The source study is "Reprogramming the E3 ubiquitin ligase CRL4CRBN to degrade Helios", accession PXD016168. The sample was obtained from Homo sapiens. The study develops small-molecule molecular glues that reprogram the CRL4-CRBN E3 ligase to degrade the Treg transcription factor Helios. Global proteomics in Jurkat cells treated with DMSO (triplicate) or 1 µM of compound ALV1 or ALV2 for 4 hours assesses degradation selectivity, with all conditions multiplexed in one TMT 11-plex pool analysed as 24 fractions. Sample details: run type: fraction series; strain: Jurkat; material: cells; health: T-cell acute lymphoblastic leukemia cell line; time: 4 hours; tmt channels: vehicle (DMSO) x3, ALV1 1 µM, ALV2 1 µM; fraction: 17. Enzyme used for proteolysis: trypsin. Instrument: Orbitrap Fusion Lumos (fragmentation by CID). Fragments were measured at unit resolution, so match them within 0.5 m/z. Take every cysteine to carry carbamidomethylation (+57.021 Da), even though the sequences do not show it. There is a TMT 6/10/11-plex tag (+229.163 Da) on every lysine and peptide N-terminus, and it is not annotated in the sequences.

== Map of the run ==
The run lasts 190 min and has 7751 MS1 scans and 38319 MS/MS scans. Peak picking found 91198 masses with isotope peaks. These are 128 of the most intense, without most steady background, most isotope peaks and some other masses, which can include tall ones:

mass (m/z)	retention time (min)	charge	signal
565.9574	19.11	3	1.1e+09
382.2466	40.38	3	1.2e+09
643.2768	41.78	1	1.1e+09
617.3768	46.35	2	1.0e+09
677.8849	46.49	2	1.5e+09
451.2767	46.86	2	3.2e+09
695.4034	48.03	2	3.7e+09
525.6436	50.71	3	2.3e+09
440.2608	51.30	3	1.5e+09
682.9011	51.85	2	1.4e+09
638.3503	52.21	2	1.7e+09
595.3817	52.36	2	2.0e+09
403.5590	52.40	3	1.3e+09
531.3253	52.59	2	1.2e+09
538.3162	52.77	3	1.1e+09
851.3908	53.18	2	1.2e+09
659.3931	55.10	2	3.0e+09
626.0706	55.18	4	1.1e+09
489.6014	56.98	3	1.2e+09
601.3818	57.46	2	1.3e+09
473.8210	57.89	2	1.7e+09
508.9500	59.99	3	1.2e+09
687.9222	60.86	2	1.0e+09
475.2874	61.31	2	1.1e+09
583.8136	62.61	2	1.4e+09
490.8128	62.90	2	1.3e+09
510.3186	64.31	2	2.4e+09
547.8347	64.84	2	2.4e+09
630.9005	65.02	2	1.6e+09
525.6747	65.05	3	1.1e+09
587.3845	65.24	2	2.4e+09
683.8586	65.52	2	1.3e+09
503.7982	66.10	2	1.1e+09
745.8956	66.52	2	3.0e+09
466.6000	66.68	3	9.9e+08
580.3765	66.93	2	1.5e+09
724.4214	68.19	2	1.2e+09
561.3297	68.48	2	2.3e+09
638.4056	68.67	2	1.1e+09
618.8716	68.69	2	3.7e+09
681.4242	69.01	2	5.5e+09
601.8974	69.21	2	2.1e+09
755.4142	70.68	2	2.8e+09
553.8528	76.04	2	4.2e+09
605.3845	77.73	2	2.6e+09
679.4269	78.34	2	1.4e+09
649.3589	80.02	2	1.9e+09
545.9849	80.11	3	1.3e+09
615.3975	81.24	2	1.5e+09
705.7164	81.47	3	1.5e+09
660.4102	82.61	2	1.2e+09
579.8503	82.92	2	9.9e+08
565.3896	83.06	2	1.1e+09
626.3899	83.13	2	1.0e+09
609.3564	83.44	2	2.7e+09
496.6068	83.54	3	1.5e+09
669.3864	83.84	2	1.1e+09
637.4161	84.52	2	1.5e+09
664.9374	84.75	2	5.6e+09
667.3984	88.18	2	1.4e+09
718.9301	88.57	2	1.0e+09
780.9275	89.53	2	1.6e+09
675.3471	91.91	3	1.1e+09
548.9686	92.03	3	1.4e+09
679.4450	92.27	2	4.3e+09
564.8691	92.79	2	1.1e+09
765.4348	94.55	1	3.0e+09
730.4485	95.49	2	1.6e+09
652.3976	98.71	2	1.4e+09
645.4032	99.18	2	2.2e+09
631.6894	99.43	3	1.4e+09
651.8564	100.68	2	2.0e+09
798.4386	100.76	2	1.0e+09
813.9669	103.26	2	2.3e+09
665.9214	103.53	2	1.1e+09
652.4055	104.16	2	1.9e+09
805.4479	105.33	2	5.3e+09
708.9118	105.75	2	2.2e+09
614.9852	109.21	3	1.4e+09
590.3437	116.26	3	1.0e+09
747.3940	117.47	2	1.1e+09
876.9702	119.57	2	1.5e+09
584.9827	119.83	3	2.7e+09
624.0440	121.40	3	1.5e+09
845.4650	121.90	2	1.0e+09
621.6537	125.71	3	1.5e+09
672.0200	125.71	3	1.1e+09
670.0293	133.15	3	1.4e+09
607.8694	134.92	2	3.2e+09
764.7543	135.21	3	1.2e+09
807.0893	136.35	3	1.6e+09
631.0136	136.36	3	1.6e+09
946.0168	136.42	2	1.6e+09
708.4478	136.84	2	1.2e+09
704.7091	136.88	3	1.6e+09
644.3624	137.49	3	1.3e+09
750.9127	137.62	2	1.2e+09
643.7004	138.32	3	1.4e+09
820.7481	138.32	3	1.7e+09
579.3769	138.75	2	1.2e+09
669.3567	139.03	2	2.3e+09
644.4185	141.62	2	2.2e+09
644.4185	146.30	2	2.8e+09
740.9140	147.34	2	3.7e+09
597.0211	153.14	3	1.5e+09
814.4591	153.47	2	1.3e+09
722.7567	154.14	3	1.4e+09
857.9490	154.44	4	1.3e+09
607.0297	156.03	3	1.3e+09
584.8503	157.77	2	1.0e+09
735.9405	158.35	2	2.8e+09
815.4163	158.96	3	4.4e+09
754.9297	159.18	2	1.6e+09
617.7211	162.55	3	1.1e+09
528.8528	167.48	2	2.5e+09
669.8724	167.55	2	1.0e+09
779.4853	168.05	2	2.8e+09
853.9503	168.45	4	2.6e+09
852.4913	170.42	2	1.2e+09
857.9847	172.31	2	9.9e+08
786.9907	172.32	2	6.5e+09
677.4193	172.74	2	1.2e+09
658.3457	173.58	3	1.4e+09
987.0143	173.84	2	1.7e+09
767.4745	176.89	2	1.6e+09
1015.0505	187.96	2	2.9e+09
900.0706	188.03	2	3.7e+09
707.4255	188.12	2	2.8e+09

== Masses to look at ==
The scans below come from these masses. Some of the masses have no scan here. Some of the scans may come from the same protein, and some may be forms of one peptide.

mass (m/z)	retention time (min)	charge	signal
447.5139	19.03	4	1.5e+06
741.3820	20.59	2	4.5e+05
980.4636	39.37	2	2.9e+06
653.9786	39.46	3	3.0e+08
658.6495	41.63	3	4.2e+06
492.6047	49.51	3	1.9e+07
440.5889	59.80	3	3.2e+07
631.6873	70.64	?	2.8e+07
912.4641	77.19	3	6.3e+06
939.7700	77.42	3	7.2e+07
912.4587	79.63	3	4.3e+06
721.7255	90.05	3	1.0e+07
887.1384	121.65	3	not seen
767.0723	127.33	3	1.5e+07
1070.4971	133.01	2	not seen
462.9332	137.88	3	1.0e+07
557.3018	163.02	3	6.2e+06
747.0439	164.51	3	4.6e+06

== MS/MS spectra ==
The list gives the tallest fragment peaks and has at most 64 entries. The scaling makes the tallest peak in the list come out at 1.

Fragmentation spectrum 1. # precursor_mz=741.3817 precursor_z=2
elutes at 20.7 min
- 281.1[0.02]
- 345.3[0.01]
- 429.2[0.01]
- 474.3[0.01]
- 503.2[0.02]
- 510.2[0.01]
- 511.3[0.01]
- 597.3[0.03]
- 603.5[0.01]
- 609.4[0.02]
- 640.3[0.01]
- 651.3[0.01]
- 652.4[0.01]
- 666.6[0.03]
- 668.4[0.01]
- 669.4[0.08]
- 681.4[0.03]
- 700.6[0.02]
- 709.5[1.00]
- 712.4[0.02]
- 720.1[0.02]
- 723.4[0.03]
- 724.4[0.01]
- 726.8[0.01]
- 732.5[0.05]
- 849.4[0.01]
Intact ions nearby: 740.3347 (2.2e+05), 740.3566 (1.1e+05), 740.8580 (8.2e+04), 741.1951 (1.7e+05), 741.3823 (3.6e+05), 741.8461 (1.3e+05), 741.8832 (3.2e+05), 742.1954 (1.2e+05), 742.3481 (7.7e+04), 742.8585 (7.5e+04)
What each peak is: none made
Match: DEM(ox)EEVQK - very likely, 90%
From: Mitochondrial ribonuclease P catalytic subunit (PRORP, O15091)

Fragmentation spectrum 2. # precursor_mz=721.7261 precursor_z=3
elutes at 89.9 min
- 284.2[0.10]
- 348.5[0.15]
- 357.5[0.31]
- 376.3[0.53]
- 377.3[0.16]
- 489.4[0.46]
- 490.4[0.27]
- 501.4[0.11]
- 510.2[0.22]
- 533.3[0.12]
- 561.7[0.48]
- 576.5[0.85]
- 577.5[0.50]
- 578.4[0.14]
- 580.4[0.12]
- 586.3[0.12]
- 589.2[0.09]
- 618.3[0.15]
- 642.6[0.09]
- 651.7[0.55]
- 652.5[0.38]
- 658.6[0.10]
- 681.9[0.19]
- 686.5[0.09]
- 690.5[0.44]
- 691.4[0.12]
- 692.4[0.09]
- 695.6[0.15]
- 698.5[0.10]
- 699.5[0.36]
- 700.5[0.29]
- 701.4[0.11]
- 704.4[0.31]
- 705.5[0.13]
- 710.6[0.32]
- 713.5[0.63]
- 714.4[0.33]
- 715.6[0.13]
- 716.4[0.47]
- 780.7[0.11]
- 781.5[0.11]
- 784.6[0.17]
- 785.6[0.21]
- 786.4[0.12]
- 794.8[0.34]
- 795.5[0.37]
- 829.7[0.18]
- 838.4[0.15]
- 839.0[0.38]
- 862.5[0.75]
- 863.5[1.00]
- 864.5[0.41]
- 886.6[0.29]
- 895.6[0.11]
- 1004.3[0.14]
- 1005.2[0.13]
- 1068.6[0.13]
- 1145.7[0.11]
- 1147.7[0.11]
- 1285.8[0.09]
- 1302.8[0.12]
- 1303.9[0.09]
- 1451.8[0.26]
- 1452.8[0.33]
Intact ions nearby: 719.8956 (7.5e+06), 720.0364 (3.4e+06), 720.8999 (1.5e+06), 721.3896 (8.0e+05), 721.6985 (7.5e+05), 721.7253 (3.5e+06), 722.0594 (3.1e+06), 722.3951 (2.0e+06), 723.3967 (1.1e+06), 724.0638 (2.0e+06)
What each peak is:
mz,ion
357.5,y4++
376.3,y1
377.3,y1 isotope
489.4,y2
510.2,y7++
576.5,y3
586.3,b3
642.6,y10-H2O++
651.7,y10++
690.5,b10++
699.5,b4
713.5,y4
714.4,y4 isotope
784.6,y5
785.6,b12-H2O++
794.8,b12++
838.4,b13++
862.5,b5
1145.7,b8
1147.7,y8
Match: NNQLYPGESFAHSIK - near certain, 99%
From: Mitochondrial ribonuclease P catalytic subunit (PRORP, O15091)

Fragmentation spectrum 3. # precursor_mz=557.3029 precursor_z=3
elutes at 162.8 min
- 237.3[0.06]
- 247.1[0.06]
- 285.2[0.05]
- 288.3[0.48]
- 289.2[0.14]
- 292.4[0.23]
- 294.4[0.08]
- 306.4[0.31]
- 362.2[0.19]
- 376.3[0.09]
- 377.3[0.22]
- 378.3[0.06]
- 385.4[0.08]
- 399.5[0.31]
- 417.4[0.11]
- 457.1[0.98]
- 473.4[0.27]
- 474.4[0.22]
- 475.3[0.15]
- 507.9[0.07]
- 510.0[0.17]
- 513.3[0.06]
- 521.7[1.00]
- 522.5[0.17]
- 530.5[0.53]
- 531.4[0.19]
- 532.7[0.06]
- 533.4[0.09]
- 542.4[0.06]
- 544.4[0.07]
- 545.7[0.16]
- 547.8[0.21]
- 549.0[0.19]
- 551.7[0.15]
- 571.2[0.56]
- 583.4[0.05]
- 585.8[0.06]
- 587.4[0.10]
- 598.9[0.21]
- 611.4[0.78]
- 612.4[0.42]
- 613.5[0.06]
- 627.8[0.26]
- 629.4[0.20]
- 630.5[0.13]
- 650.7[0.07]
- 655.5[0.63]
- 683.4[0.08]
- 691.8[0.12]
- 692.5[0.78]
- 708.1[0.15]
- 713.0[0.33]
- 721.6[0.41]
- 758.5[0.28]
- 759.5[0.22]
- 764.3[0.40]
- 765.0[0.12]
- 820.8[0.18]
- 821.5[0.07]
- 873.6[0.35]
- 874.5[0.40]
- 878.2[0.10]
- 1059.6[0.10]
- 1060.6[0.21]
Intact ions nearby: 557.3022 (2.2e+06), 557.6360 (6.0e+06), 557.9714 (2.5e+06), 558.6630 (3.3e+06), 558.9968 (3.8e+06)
What each peak is:
mz,ion
288.3,y2
306.4,b3++
377.3,b1
378.3,b1 isotope
399.5,b4++
417.4,y3
457.1,b5++
521.7,b6++
530.5,y8++ or y4
551.7,precursor-H2O+++
571.2,b7++
583.4,a3
598.9,y9++
611.4,b3
627.8,b8++
629.4,y5
691.8,b9++
758.5,y6
873.6,y7
1059.6,y8
Match: FPHWDEVLELR - near certain, 99%
From: RasGAP-activating-like protein 1 (RASAL1, O95294)

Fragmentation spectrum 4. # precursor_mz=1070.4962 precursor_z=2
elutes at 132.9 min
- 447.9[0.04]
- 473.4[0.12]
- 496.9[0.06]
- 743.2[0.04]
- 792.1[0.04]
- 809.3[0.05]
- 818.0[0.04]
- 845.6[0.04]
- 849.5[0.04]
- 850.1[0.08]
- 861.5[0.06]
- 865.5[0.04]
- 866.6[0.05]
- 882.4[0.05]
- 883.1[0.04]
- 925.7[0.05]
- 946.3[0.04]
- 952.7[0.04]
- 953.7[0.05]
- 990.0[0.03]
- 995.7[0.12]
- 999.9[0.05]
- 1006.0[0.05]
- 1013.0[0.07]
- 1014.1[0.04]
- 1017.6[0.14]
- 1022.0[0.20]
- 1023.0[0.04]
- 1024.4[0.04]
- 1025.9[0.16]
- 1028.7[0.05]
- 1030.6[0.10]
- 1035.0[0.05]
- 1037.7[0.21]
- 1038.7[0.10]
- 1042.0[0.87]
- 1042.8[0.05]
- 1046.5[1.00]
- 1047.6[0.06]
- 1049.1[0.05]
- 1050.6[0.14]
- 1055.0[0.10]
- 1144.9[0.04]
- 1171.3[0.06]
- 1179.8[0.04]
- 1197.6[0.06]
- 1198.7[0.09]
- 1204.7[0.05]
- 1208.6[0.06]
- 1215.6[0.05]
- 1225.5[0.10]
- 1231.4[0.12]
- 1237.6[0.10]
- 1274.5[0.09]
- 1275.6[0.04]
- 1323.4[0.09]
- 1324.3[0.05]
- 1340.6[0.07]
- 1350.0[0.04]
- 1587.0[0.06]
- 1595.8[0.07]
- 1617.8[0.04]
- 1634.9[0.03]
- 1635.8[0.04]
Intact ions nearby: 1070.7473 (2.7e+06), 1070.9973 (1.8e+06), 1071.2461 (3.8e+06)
What each peak is: none made
Match: unassigned

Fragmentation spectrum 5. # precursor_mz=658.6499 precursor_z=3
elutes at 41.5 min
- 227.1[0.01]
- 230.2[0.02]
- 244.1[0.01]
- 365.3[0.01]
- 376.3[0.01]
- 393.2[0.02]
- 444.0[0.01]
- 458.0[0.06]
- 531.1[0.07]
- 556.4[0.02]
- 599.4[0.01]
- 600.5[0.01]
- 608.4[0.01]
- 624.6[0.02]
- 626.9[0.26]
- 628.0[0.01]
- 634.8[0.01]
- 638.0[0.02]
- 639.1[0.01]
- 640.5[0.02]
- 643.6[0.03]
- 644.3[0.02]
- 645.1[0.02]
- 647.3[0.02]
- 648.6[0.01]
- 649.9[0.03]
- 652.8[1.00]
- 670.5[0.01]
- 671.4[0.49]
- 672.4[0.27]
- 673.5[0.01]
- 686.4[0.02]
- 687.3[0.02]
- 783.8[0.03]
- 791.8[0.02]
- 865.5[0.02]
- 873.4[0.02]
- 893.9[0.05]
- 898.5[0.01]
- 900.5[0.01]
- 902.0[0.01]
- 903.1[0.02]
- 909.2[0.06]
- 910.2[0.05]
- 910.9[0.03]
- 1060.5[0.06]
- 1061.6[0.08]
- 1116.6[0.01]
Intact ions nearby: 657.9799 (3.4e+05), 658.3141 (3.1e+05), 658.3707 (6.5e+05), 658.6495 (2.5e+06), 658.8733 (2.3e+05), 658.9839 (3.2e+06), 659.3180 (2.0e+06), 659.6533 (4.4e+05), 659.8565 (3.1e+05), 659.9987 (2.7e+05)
What each peak is:
mz,ion
393.2,b1
458.0,b5++
531.1,y10++
556.4,b2
671.4,b3
672.4,b3 isotope
1060.5,y10
Match: YYDSRPGGYGYGYGR(me) - likely, 65%
From: RNA-binding protein 3 (RBM3, P98179), if the peptide is right

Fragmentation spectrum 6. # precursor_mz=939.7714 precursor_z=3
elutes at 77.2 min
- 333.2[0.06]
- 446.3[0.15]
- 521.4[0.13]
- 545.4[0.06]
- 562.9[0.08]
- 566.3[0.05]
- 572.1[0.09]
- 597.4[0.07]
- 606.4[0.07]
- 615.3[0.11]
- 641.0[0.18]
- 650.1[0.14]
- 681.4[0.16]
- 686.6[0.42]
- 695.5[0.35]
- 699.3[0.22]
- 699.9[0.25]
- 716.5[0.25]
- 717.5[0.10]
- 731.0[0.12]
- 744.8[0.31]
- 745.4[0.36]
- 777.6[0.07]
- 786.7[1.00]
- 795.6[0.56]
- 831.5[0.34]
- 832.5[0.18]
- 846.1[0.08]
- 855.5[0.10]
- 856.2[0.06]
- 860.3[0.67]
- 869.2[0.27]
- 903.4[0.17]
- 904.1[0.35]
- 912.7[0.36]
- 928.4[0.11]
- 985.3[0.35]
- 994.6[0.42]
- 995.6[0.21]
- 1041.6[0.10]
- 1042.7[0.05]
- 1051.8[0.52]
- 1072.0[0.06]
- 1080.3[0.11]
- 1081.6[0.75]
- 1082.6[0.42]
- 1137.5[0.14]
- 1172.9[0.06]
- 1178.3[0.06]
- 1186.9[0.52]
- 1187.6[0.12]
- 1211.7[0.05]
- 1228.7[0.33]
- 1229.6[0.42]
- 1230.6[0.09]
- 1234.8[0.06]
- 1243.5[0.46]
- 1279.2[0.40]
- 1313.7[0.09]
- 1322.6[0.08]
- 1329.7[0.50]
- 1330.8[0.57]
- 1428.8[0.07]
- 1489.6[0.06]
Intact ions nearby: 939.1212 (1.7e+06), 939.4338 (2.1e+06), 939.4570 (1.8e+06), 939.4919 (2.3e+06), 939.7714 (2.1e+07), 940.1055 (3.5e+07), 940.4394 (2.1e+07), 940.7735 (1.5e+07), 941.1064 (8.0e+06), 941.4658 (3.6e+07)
What each peak is:
mz,ion
333.2,y3
446.3,y4
521.4,b8++
545.4,y5
566.3,b3
572.1,b9++
681.4,b4
695.5,b11++
716.5,y7
717.5,y7 isotope
744.8,b12++
795.6,b13++
831.5,y8
832.5,y8 isotope
869.2,b14++
903.4,b15-H2O++
912.7,b15++
994.6,y9
995.6,y9 isotope
1041.6,b8
1042.7,b8 isotope
1051.8,b17++
1080.3,b18++
1081.6,y10
1082.6,y10 isotope
1186.9,b20++
1228.7,y11
1229.6,b10
1243.5,b21++
1329.7,y12
1428.8,y13
Match: QAHDSGTDTSCVTFSYDGNVLASR - near certain, 99%
From: WD repeat-containing protein 70 (WDR70, Q9NW82)

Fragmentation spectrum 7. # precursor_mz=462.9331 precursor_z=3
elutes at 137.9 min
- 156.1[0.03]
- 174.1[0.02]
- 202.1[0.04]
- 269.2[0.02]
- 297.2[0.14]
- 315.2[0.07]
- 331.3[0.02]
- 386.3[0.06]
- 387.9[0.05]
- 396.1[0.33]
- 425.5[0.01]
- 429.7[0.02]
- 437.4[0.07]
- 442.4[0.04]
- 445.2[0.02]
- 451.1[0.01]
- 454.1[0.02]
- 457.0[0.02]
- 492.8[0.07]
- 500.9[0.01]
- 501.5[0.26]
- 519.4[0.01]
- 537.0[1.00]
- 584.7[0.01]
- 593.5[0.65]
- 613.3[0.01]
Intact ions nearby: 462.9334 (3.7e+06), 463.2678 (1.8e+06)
What each peak is: none made
Match: unidentified

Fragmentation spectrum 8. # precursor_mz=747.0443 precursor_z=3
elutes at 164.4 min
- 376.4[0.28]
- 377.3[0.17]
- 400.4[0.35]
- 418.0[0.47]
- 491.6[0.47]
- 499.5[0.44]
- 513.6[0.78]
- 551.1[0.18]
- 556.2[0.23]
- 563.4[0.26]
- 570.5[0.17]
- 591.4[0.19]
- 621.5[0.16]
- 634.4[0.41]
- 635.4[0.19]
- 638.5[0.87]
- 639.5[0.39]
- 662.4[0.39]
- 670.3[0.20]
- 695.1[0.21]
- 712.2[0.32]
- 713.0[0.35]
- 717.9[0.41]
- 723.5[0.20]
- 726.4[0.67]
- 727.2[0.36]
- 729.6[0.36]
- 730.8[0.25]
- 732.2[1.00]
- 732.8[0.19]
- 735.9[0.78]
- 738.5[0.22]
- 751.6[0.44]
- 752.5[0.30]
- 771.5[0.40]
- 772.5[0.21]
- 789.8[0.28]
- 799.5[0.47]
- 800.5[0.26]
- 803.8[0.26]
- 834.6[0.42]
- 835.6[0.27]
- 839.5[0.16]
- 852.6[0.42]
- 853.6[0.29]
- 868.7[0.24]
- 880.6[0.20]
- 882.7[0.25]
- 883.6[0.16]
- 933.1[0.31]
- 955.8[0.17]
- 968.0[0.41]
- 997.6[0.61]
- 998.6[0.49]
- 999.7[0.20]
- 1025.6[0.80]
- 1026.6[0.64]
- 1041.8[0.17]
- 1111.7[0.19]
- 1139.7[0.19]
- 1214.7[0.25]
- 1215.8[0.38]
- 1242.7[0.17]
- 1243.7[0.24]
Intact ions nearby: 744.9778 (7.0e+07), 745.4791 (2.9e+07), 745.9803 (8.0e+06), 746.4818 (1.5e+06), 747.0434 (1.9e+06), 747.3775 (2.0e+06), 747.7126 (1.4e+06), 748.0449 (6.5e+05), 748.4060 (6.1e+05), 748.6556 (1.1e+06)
What each peak is:
mz,ion
499.5,y9++
563.4,y5
634.4,y6
635.4,y6 isotope
638.5,b4
639.5,b4 isotope
723.5,a5
751.6,b5
771.5,y7
772.5,y7 isotope
803.8,b12++
834.6,b6-H2O
835.6,b6-H2O isotope
852.6,b6
853.6,b6 isotope
882.7,b14++
997.6,y9
998.6,y9 isotope
1111.7,y10
1242.7,b9
Match: GFGFITFT(fo)NPEHASVAMR - toss-up, 60%; GFGFITFTNPEHAS(fo)VAMR - long shot, 25%
From: RNA-binding protein 3 (RBM3, P98179)

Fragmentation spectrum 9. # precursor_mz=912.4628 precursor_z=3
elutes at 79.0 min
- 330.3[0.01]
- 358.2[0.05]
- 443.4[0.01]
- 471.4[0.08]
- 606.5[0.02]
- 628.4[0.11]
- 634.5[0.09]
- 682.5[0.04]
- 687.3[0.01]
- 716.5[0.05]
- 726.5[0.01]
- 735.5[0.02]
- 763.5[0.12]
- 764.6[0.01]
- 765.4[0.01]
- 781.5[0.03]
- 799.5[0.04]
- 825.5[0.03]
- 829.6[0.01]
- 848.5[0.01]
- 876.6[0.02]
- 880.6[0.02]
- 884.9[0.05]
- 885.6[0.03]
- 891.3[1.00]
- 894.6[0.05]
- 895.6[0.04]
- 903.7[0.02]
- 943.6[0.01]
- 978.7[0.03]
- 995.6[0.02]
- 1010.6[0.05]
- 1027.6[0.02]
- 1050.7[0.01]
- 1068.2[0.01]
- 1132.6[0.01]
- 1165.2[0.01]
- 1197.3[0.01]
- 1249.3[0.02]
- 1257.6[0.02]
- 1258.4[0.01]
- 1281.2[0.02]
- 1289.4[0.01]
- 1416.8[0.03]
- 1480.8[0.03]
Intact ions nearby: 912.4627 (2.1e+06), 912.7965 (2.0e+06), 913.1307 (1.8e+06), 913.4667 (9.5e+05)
What each peak is:
mz,ion
471.4,y4-NH3
628.4,y12++
682.5,y6
716.5,b4
978.7,y9-H2O
1010.6,y19++
1480.8,b11
Match: LEEDINSSM(ox)TN(deam)STAASRPPVTLR - likely, 80%; LEEDIN(deam)SSM(ox)TNSTAASRPPVTLR - long shot, 5%
From: Poly(rC)-binding protein 1 (PCBP1, Q15365)

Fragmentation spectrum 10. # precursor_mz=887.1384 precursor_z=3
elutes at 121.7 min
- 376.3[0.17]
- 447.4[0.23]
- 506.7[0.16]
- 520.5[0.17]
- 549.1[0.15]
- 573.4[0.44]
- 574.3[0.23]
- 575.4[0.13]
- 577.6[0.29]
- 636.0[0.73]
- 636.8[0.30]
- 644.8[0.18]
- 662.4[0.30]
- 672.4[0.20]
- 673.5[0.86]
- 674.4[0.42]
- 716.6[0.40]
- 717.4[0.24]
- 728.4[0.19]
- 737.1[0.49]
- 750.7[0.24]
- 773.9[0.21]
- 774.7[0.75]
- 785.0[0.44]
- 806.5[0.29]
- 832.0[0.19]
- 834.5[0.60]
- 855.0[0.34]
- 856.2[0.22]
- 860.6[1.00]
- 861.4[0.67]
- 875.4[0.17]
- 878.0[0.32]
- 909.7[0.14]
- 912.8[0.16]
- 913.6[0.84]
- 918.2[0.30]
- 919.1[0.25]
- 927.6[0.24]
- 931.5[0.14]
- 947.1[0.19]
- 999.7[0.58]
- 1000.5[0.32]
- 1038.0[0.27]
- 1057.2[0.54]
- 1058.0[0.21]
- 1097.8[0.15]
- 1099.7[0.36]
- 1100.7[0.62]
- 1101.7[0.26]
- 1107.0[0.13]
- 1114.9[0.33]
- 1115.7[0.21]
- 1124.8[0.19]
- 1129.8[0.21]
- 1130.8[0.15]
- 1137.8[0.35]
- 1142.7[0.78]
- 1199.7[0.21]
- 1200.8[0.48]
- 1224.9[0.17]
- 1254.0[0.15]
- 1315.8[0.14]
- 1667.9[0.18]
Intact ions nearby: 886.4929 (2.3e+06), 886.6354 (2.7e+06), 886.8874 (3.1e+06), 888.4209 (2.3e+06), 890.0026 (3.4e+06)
What each peak is:
mz,ion
376.3,y1
447.4,y2
662.4,y4
728.4,b11++
785.0,b12++
806.5,y6
834.5,b13++
927.6,b15++
947.1,b16-H2O++
999.7,b17++
1142.7,b20++
1667.9,b13
Match: SLQYSNTGDM(ox)ILVVSGSSQAK - very likely, 90%
From: WD repeat-containing protein 70 (WDR70, Q9NW82)

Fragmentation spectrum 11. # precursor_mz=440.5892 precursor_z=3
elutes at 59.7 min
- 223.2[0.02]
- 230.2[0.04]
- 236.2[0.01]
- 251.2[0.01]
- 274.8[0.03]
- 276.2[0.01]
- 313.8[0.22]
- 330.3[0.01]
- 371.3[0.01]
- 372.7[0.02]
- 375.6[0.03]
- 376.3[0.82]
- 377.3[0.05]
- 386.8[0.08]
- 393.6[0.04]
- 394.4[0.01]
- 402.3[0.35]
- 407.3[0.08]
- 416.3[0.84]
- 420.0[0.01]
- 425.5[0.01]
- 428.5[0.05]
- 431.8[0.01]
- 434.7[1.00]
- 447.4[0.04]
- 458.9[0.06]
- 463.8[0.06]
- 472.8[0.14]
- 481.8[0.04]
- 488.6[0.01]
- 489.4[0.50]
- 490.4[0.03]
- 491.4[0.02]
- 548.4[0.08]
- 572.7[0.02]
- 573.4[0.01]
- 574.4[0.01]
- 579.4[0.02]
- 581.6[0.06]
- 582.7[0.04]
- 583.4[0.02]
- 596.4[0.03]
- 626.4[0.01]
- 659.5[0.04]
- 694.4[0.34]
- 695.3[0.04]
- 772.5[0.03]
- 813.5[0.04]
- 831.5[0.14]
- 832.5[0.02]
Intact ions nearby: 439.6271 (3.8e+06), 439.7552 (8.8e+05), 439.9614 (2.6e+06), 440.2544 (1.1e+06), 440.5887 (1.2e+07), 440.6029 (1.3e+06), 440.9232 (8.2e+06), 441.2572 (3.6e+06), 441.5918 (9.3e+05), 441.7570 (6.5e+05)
What each peak is:
mz,ion
313.8,y3++
376.3,y1
377.3,y1 isotope
434.7,precursor-H2O+++
472.8,b6++
489.4,y2
694.4,b4
695.3,b4 isotope
831.5,b5
832.5,b5 isotope
Match: MEGFHIK - very likely, 95%
From: Xin actin-binding repeat-containing protein 2 (XIRP2, A4UGR9)

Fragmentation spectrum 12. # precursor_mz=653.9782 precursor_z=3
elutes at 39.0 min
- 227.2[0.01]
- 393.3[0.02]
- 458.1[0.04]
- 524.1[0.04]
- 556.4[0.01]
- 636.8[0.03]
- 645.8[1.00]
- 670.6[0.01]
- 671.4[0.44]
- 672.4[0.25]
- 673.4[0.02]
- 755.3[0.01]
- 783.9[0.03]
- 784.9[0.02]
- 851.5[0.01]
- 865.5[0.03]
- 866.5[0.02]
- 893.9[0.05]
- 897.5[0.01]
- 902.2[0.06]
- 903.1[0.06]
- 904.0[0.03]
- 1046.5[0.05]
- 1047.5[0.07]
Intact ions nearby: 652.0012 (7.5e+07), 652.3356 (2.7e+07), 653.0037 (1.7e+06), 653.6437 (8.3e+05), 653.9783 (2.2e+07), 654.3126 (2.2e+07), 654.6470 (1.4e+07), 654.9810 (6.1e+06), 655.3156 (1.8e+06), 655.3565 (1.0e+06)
What each peak is:
mz,ion
393.3,b1
458.1,b5++
524.1,y10++
556.4,b2
671.4,b3
672.4,y6
1046.5,y10
Match: YYDSRPGGYGYGYGR - near certain, 99%
From: RNA-binding protein 3 (RBM3, P98179)

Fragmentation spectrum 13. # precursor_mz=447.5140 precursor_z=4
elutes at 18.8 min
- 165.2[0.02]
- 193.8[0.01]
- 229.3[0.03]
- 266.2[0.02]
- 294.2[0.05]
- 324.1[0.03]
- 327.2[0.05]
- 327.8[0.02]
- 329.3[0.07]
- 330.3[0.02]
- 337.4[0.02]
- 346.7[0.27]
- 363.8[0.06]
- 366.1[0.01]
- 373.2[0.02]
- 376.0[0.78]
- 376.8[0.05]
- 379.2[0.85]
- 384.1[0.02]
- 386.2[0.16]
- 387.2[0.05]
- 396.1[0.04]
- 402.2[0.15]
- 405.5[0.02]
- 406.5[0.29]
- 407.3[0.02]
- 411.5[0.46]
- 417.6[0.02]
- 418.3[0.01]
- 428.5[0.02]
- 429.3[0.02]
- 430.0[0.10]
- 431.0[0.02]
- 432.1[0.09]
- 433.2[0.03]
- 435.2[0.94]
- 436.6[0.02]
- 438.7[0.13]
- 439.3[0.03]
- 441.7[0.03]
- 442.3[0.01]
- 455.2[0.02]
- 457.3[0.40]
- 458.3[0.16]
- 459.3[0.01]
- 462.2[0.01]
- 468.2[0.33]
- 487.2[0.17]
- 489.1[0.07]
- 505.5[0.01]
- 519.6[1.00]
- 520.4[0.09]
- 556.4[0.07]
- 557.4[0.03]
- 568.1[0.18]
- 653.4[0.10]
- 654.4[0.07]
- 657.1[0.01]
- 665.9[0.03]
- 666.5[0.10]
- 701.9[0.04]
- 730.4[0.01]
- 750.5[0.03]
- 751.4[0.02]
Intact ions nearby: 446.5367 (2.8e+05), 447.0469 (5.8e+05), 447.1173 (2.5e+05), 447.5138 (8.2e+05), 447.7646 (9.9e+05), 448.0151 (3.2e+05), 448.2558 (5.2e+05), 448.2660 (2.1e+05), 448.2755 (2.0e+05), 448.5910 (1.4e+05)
What each peak is:
mz,ion
165.2,y3++
327.2,y7++
329.3,y3
376.0,y8++
379.2,b6+++
386.2,y4
387.2,y4 isotope
406.5,b3++
411.5,b7+++
457.3,y5
458.3,y5 isotope
468.2,b9+++
487.2,b10+++
519.6,b5++ or b11+++
556.4,y6
557.4,y6 isotope
568.1,b6++
653.4,y7
665.9,b8++
750.5,y8
Match: SHKPEPPVAGPGR - near certain, 99%
From: WD repeat-containing protein 70 (WDR70, Q9NW82)

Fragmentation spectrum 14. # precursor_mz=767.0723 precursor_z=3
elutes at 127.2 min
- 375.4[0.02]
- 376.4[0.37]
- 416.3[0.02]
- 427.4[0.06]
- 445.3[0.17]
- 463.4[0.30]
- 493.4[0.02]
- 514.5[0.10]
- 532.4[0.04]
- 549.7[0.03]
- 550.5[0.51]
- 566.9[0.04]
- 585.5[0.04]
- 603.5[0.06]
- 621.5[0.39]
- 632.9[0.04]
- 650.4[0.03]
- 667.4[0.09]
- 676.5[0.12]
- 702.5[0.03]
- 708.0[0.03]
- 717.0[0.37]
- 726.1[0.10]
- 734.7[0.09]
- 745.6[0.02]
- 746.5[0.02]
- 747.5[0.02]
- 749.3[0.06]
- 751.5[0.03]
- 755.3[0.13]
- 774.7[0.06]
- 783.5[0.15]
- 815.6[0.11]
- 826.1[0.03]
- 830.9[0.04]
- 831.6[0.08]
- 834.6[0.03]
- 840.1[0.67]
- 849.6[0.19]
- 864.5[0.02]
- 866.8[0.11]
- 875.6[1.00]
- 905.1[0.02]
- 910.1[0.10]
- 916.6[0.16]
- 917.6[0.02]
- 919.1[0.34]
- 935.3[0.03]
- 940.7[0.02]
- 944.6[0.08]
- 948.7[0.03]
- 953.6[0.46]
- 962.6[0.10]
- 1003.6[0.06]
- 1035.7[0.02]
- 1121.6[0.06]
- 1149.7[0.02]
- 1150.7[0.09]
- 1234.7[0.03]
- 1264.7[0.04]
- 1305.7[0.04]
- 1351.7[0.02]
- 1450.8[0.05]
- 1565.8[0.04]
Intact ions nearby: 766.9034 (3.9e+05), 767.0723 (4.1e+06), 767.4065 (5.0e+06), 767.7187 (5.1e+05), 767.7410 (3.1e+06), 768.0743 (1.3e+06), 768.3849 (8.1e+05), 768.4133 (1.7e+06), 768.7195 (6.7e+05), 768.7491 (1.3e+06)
What each peak is:
mz,ion
376.4,y1
427.4,b2-H2O
445.3,b2
463.4,y2
514.5,a3
532.4,y3-H2O
550.5,y3
603.5,y4-H2O
621.5,y4
632.9,b9++
667.4,b10-H2O++
676.5,b10++
702.5,b4
717.0,b11-H2O++
726.1,b11++
734.7,y5 or y12-NH3++
774.7,b12-H2O++
783.5,b12++
815.6,b5
830.9,b13-H2O++
831.6,y6-H2O
840.1,b13++
849.6,y6
866.8,b14-H2O++
875.6,b14++
910.1,b15-H2O++
916.6,b6
917.6,b6 isotope
919.1,b15++
948.7,y7
953.6,b16-H2O++
962.6,b16++
1003.6,b7
1035.7,y8
1149.7,y9
1150.7,b8
1264.7,b9
1351.7,b10
1450.8,b11
1565.8,b12
Match: SQPCLTSFNSVDIASSK - near certain, 99%
From: Selenocysteine insertion sequence-binding protein 2-like (SECISBP2L, Q93073)

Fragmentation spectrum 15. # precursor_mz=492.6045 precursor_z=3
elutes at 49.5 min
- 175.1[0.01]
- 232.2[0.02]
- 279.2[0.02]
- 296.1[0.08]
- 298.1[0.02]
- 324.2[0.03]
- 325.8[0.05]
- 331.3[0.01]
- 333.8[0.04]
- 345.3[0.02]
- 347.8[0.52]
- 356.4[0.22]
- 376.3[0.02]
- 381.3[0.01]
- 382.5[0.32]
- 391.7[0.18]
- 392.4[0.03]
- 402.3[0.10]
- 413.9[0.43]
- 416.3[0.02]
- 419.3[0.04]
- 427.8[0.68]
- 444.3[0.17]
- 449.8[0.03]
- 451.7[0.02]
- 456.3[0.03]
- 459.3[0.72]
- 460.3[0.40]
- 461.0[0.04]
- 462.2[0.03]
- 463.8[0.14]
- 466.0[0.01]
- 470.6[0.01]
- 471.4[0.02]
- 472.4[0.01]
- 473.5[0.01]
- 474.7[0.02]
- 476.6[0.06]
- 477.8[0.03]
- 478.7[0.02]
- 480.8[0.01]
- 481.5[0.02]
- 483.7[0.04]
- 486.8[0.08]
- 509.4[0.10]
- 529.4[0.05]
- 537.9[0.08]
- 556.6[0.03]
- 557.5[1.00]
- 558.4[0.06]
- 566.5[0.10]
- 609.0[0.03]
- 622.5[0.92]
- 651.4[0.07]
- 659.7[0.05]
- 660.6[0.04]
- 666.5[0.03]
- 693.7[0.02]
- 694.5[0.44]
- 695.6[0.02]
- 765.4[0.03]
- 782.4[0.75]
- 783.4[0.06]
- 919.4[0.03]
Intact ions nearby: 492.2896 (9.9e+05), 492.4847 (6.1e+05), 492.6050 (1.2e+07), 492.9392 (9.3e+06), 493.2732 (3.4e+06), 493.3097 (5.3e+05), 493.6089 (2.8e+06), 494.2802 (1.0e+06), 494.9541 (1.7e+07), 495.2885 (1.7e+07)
What each peak is:
mz,ion
232.2,y2
331.3,b1
345.3,y3
347.8,b4++
391.7,y7++
402.3,y4
427.8,b5++
444.3,b2
459.3,y5
486.8,precursor-H2O+++
509.4,b6++
529.4,a3
537.9,b7++
557.5,b3
558.4,b3 isotope
566.5,b8++
622.5,y6
651.4,b10++
666.5,a4
694.5,b4
695.6,b4 isotope
765.4,y7-NH3
782.4,y7
783.4,y7 isotope
919.4,y8
Match: TLIHCYGGLGR - near certain, 99%
From: Cyclin-dependent kinase inhibitor 3 (CDKN3, Q16667)

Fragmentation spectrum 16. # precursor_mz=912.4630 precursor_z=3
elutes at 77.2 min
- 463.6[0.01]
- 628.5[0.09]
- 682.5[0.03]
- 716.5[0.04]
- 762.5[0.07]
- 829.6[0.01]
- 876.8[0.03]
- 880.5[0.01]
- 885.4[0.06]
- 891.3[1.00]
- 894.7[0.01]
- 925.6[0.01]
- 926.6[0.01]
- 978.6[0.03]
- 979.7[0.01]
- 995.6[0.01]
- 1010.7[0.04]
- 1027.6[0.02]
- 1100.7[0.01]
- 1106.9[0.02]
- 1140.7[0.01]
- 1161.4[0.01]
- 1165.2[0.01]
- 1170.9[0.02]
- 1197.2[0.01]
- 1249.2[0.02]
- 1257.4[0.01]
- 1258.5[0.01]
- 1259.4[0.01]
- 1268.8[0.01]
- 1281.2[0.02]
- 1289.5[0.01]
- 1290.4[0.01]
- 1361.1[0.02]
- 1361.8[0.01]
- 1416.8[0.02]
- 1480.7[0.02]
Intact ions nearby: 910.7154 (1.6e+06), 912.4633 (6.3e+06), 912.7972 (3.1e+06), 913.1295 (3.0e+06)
What each peak is:
mz,ion
628.5,y12++
682.5,y6
716.5,b4
978.6,y9-H2O
979.7,y9-H2O isotope
1010.7,y19++
1281.2,b22++
1480.7,b11
Match: LEEDINSSM(ox)TN(deam)STAASRPPVTLR - long shot, 30%; LEEDIN(deam)SSM(ox)TNSTAASRPPVTLR - long shot, 10%
From: Poly(rC)-binding protein 1 (PCBP1, Q15365), if the peptide is right

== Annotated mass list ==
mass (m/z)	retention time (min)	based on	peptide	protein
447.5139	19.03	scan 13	SHKPEPPVAGPGR	WDR70
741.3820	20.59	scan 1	DEM(ox)EEVQK	PRORP
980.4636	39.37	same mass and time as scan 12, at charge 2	YYDSRPGGYGYGYGR	RBM3
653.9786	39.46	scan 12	YYDSRPGGYGYGYGR	RBM3
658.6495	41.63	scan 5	YYDSRPGGYGYGYGR(me) (uncertain)	RBM3, if the peptide is right
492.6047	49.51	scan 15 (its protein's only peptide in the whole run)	TLIHCYGGLGR	CDKN3 (rests on one peptide)
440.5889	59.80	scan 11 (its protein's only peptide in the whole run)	MEGFHIK	XIRP2 (rests on one peptide)
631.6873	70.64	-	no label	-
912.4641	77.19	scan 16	LEEDINSSM(ox)TN(deam)STAASRPPVTLR (only a guess)	PCBP1, if the peptide is right
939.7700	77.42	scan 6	QAHDSGTDTSCVTFSYDGNVLASR	WDR70
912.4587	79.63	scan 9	LEEDINSSM(ox)TN(deam)STAASRPPVTLR (site uncertain)	PCBP1
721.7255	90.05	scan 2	NNQLYPGESFAHSIK	PRORP
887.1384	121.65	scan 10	SLQYSNTGDM(ox)ILVVSGSSQAK	WDR70
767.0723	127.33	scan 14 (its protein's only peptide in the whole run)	SQPCLTSFNSVDIASSK	SECISBP2L (rests on one peptide)
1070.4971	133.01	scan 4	no label	-
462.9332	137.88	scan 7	no label	-
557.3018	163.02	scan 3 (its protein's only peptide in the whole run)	FPHWDEVLELR	RASAL1 (rests on one peptide)
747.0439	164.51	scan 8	GFGFITFT(fo)NPEHASVAMR (site uncertain)	RBM3

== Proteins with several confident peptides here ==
- Scans 1 and 2: 2 peptides of Mitochondrial ribonuclease P catalytic subunit (PRORP, O15091). These scans cover residues 310-324 and 458-465 of its 583 residues.
- Scans 6, 10 and 13: 3 peptides of WD repeat-containing protein 70 (WDR70, Q9NW82). These scans cover residues 234-254, 373-396 and 561-573 of its 654 residues.
- Scans 8 and 12: 2 peptides of RNA-binding protein 3 (RBM3, P98179). These scans cover residues 48-65 and 117-131 of its 157 residues. Scan 5 may belong here too.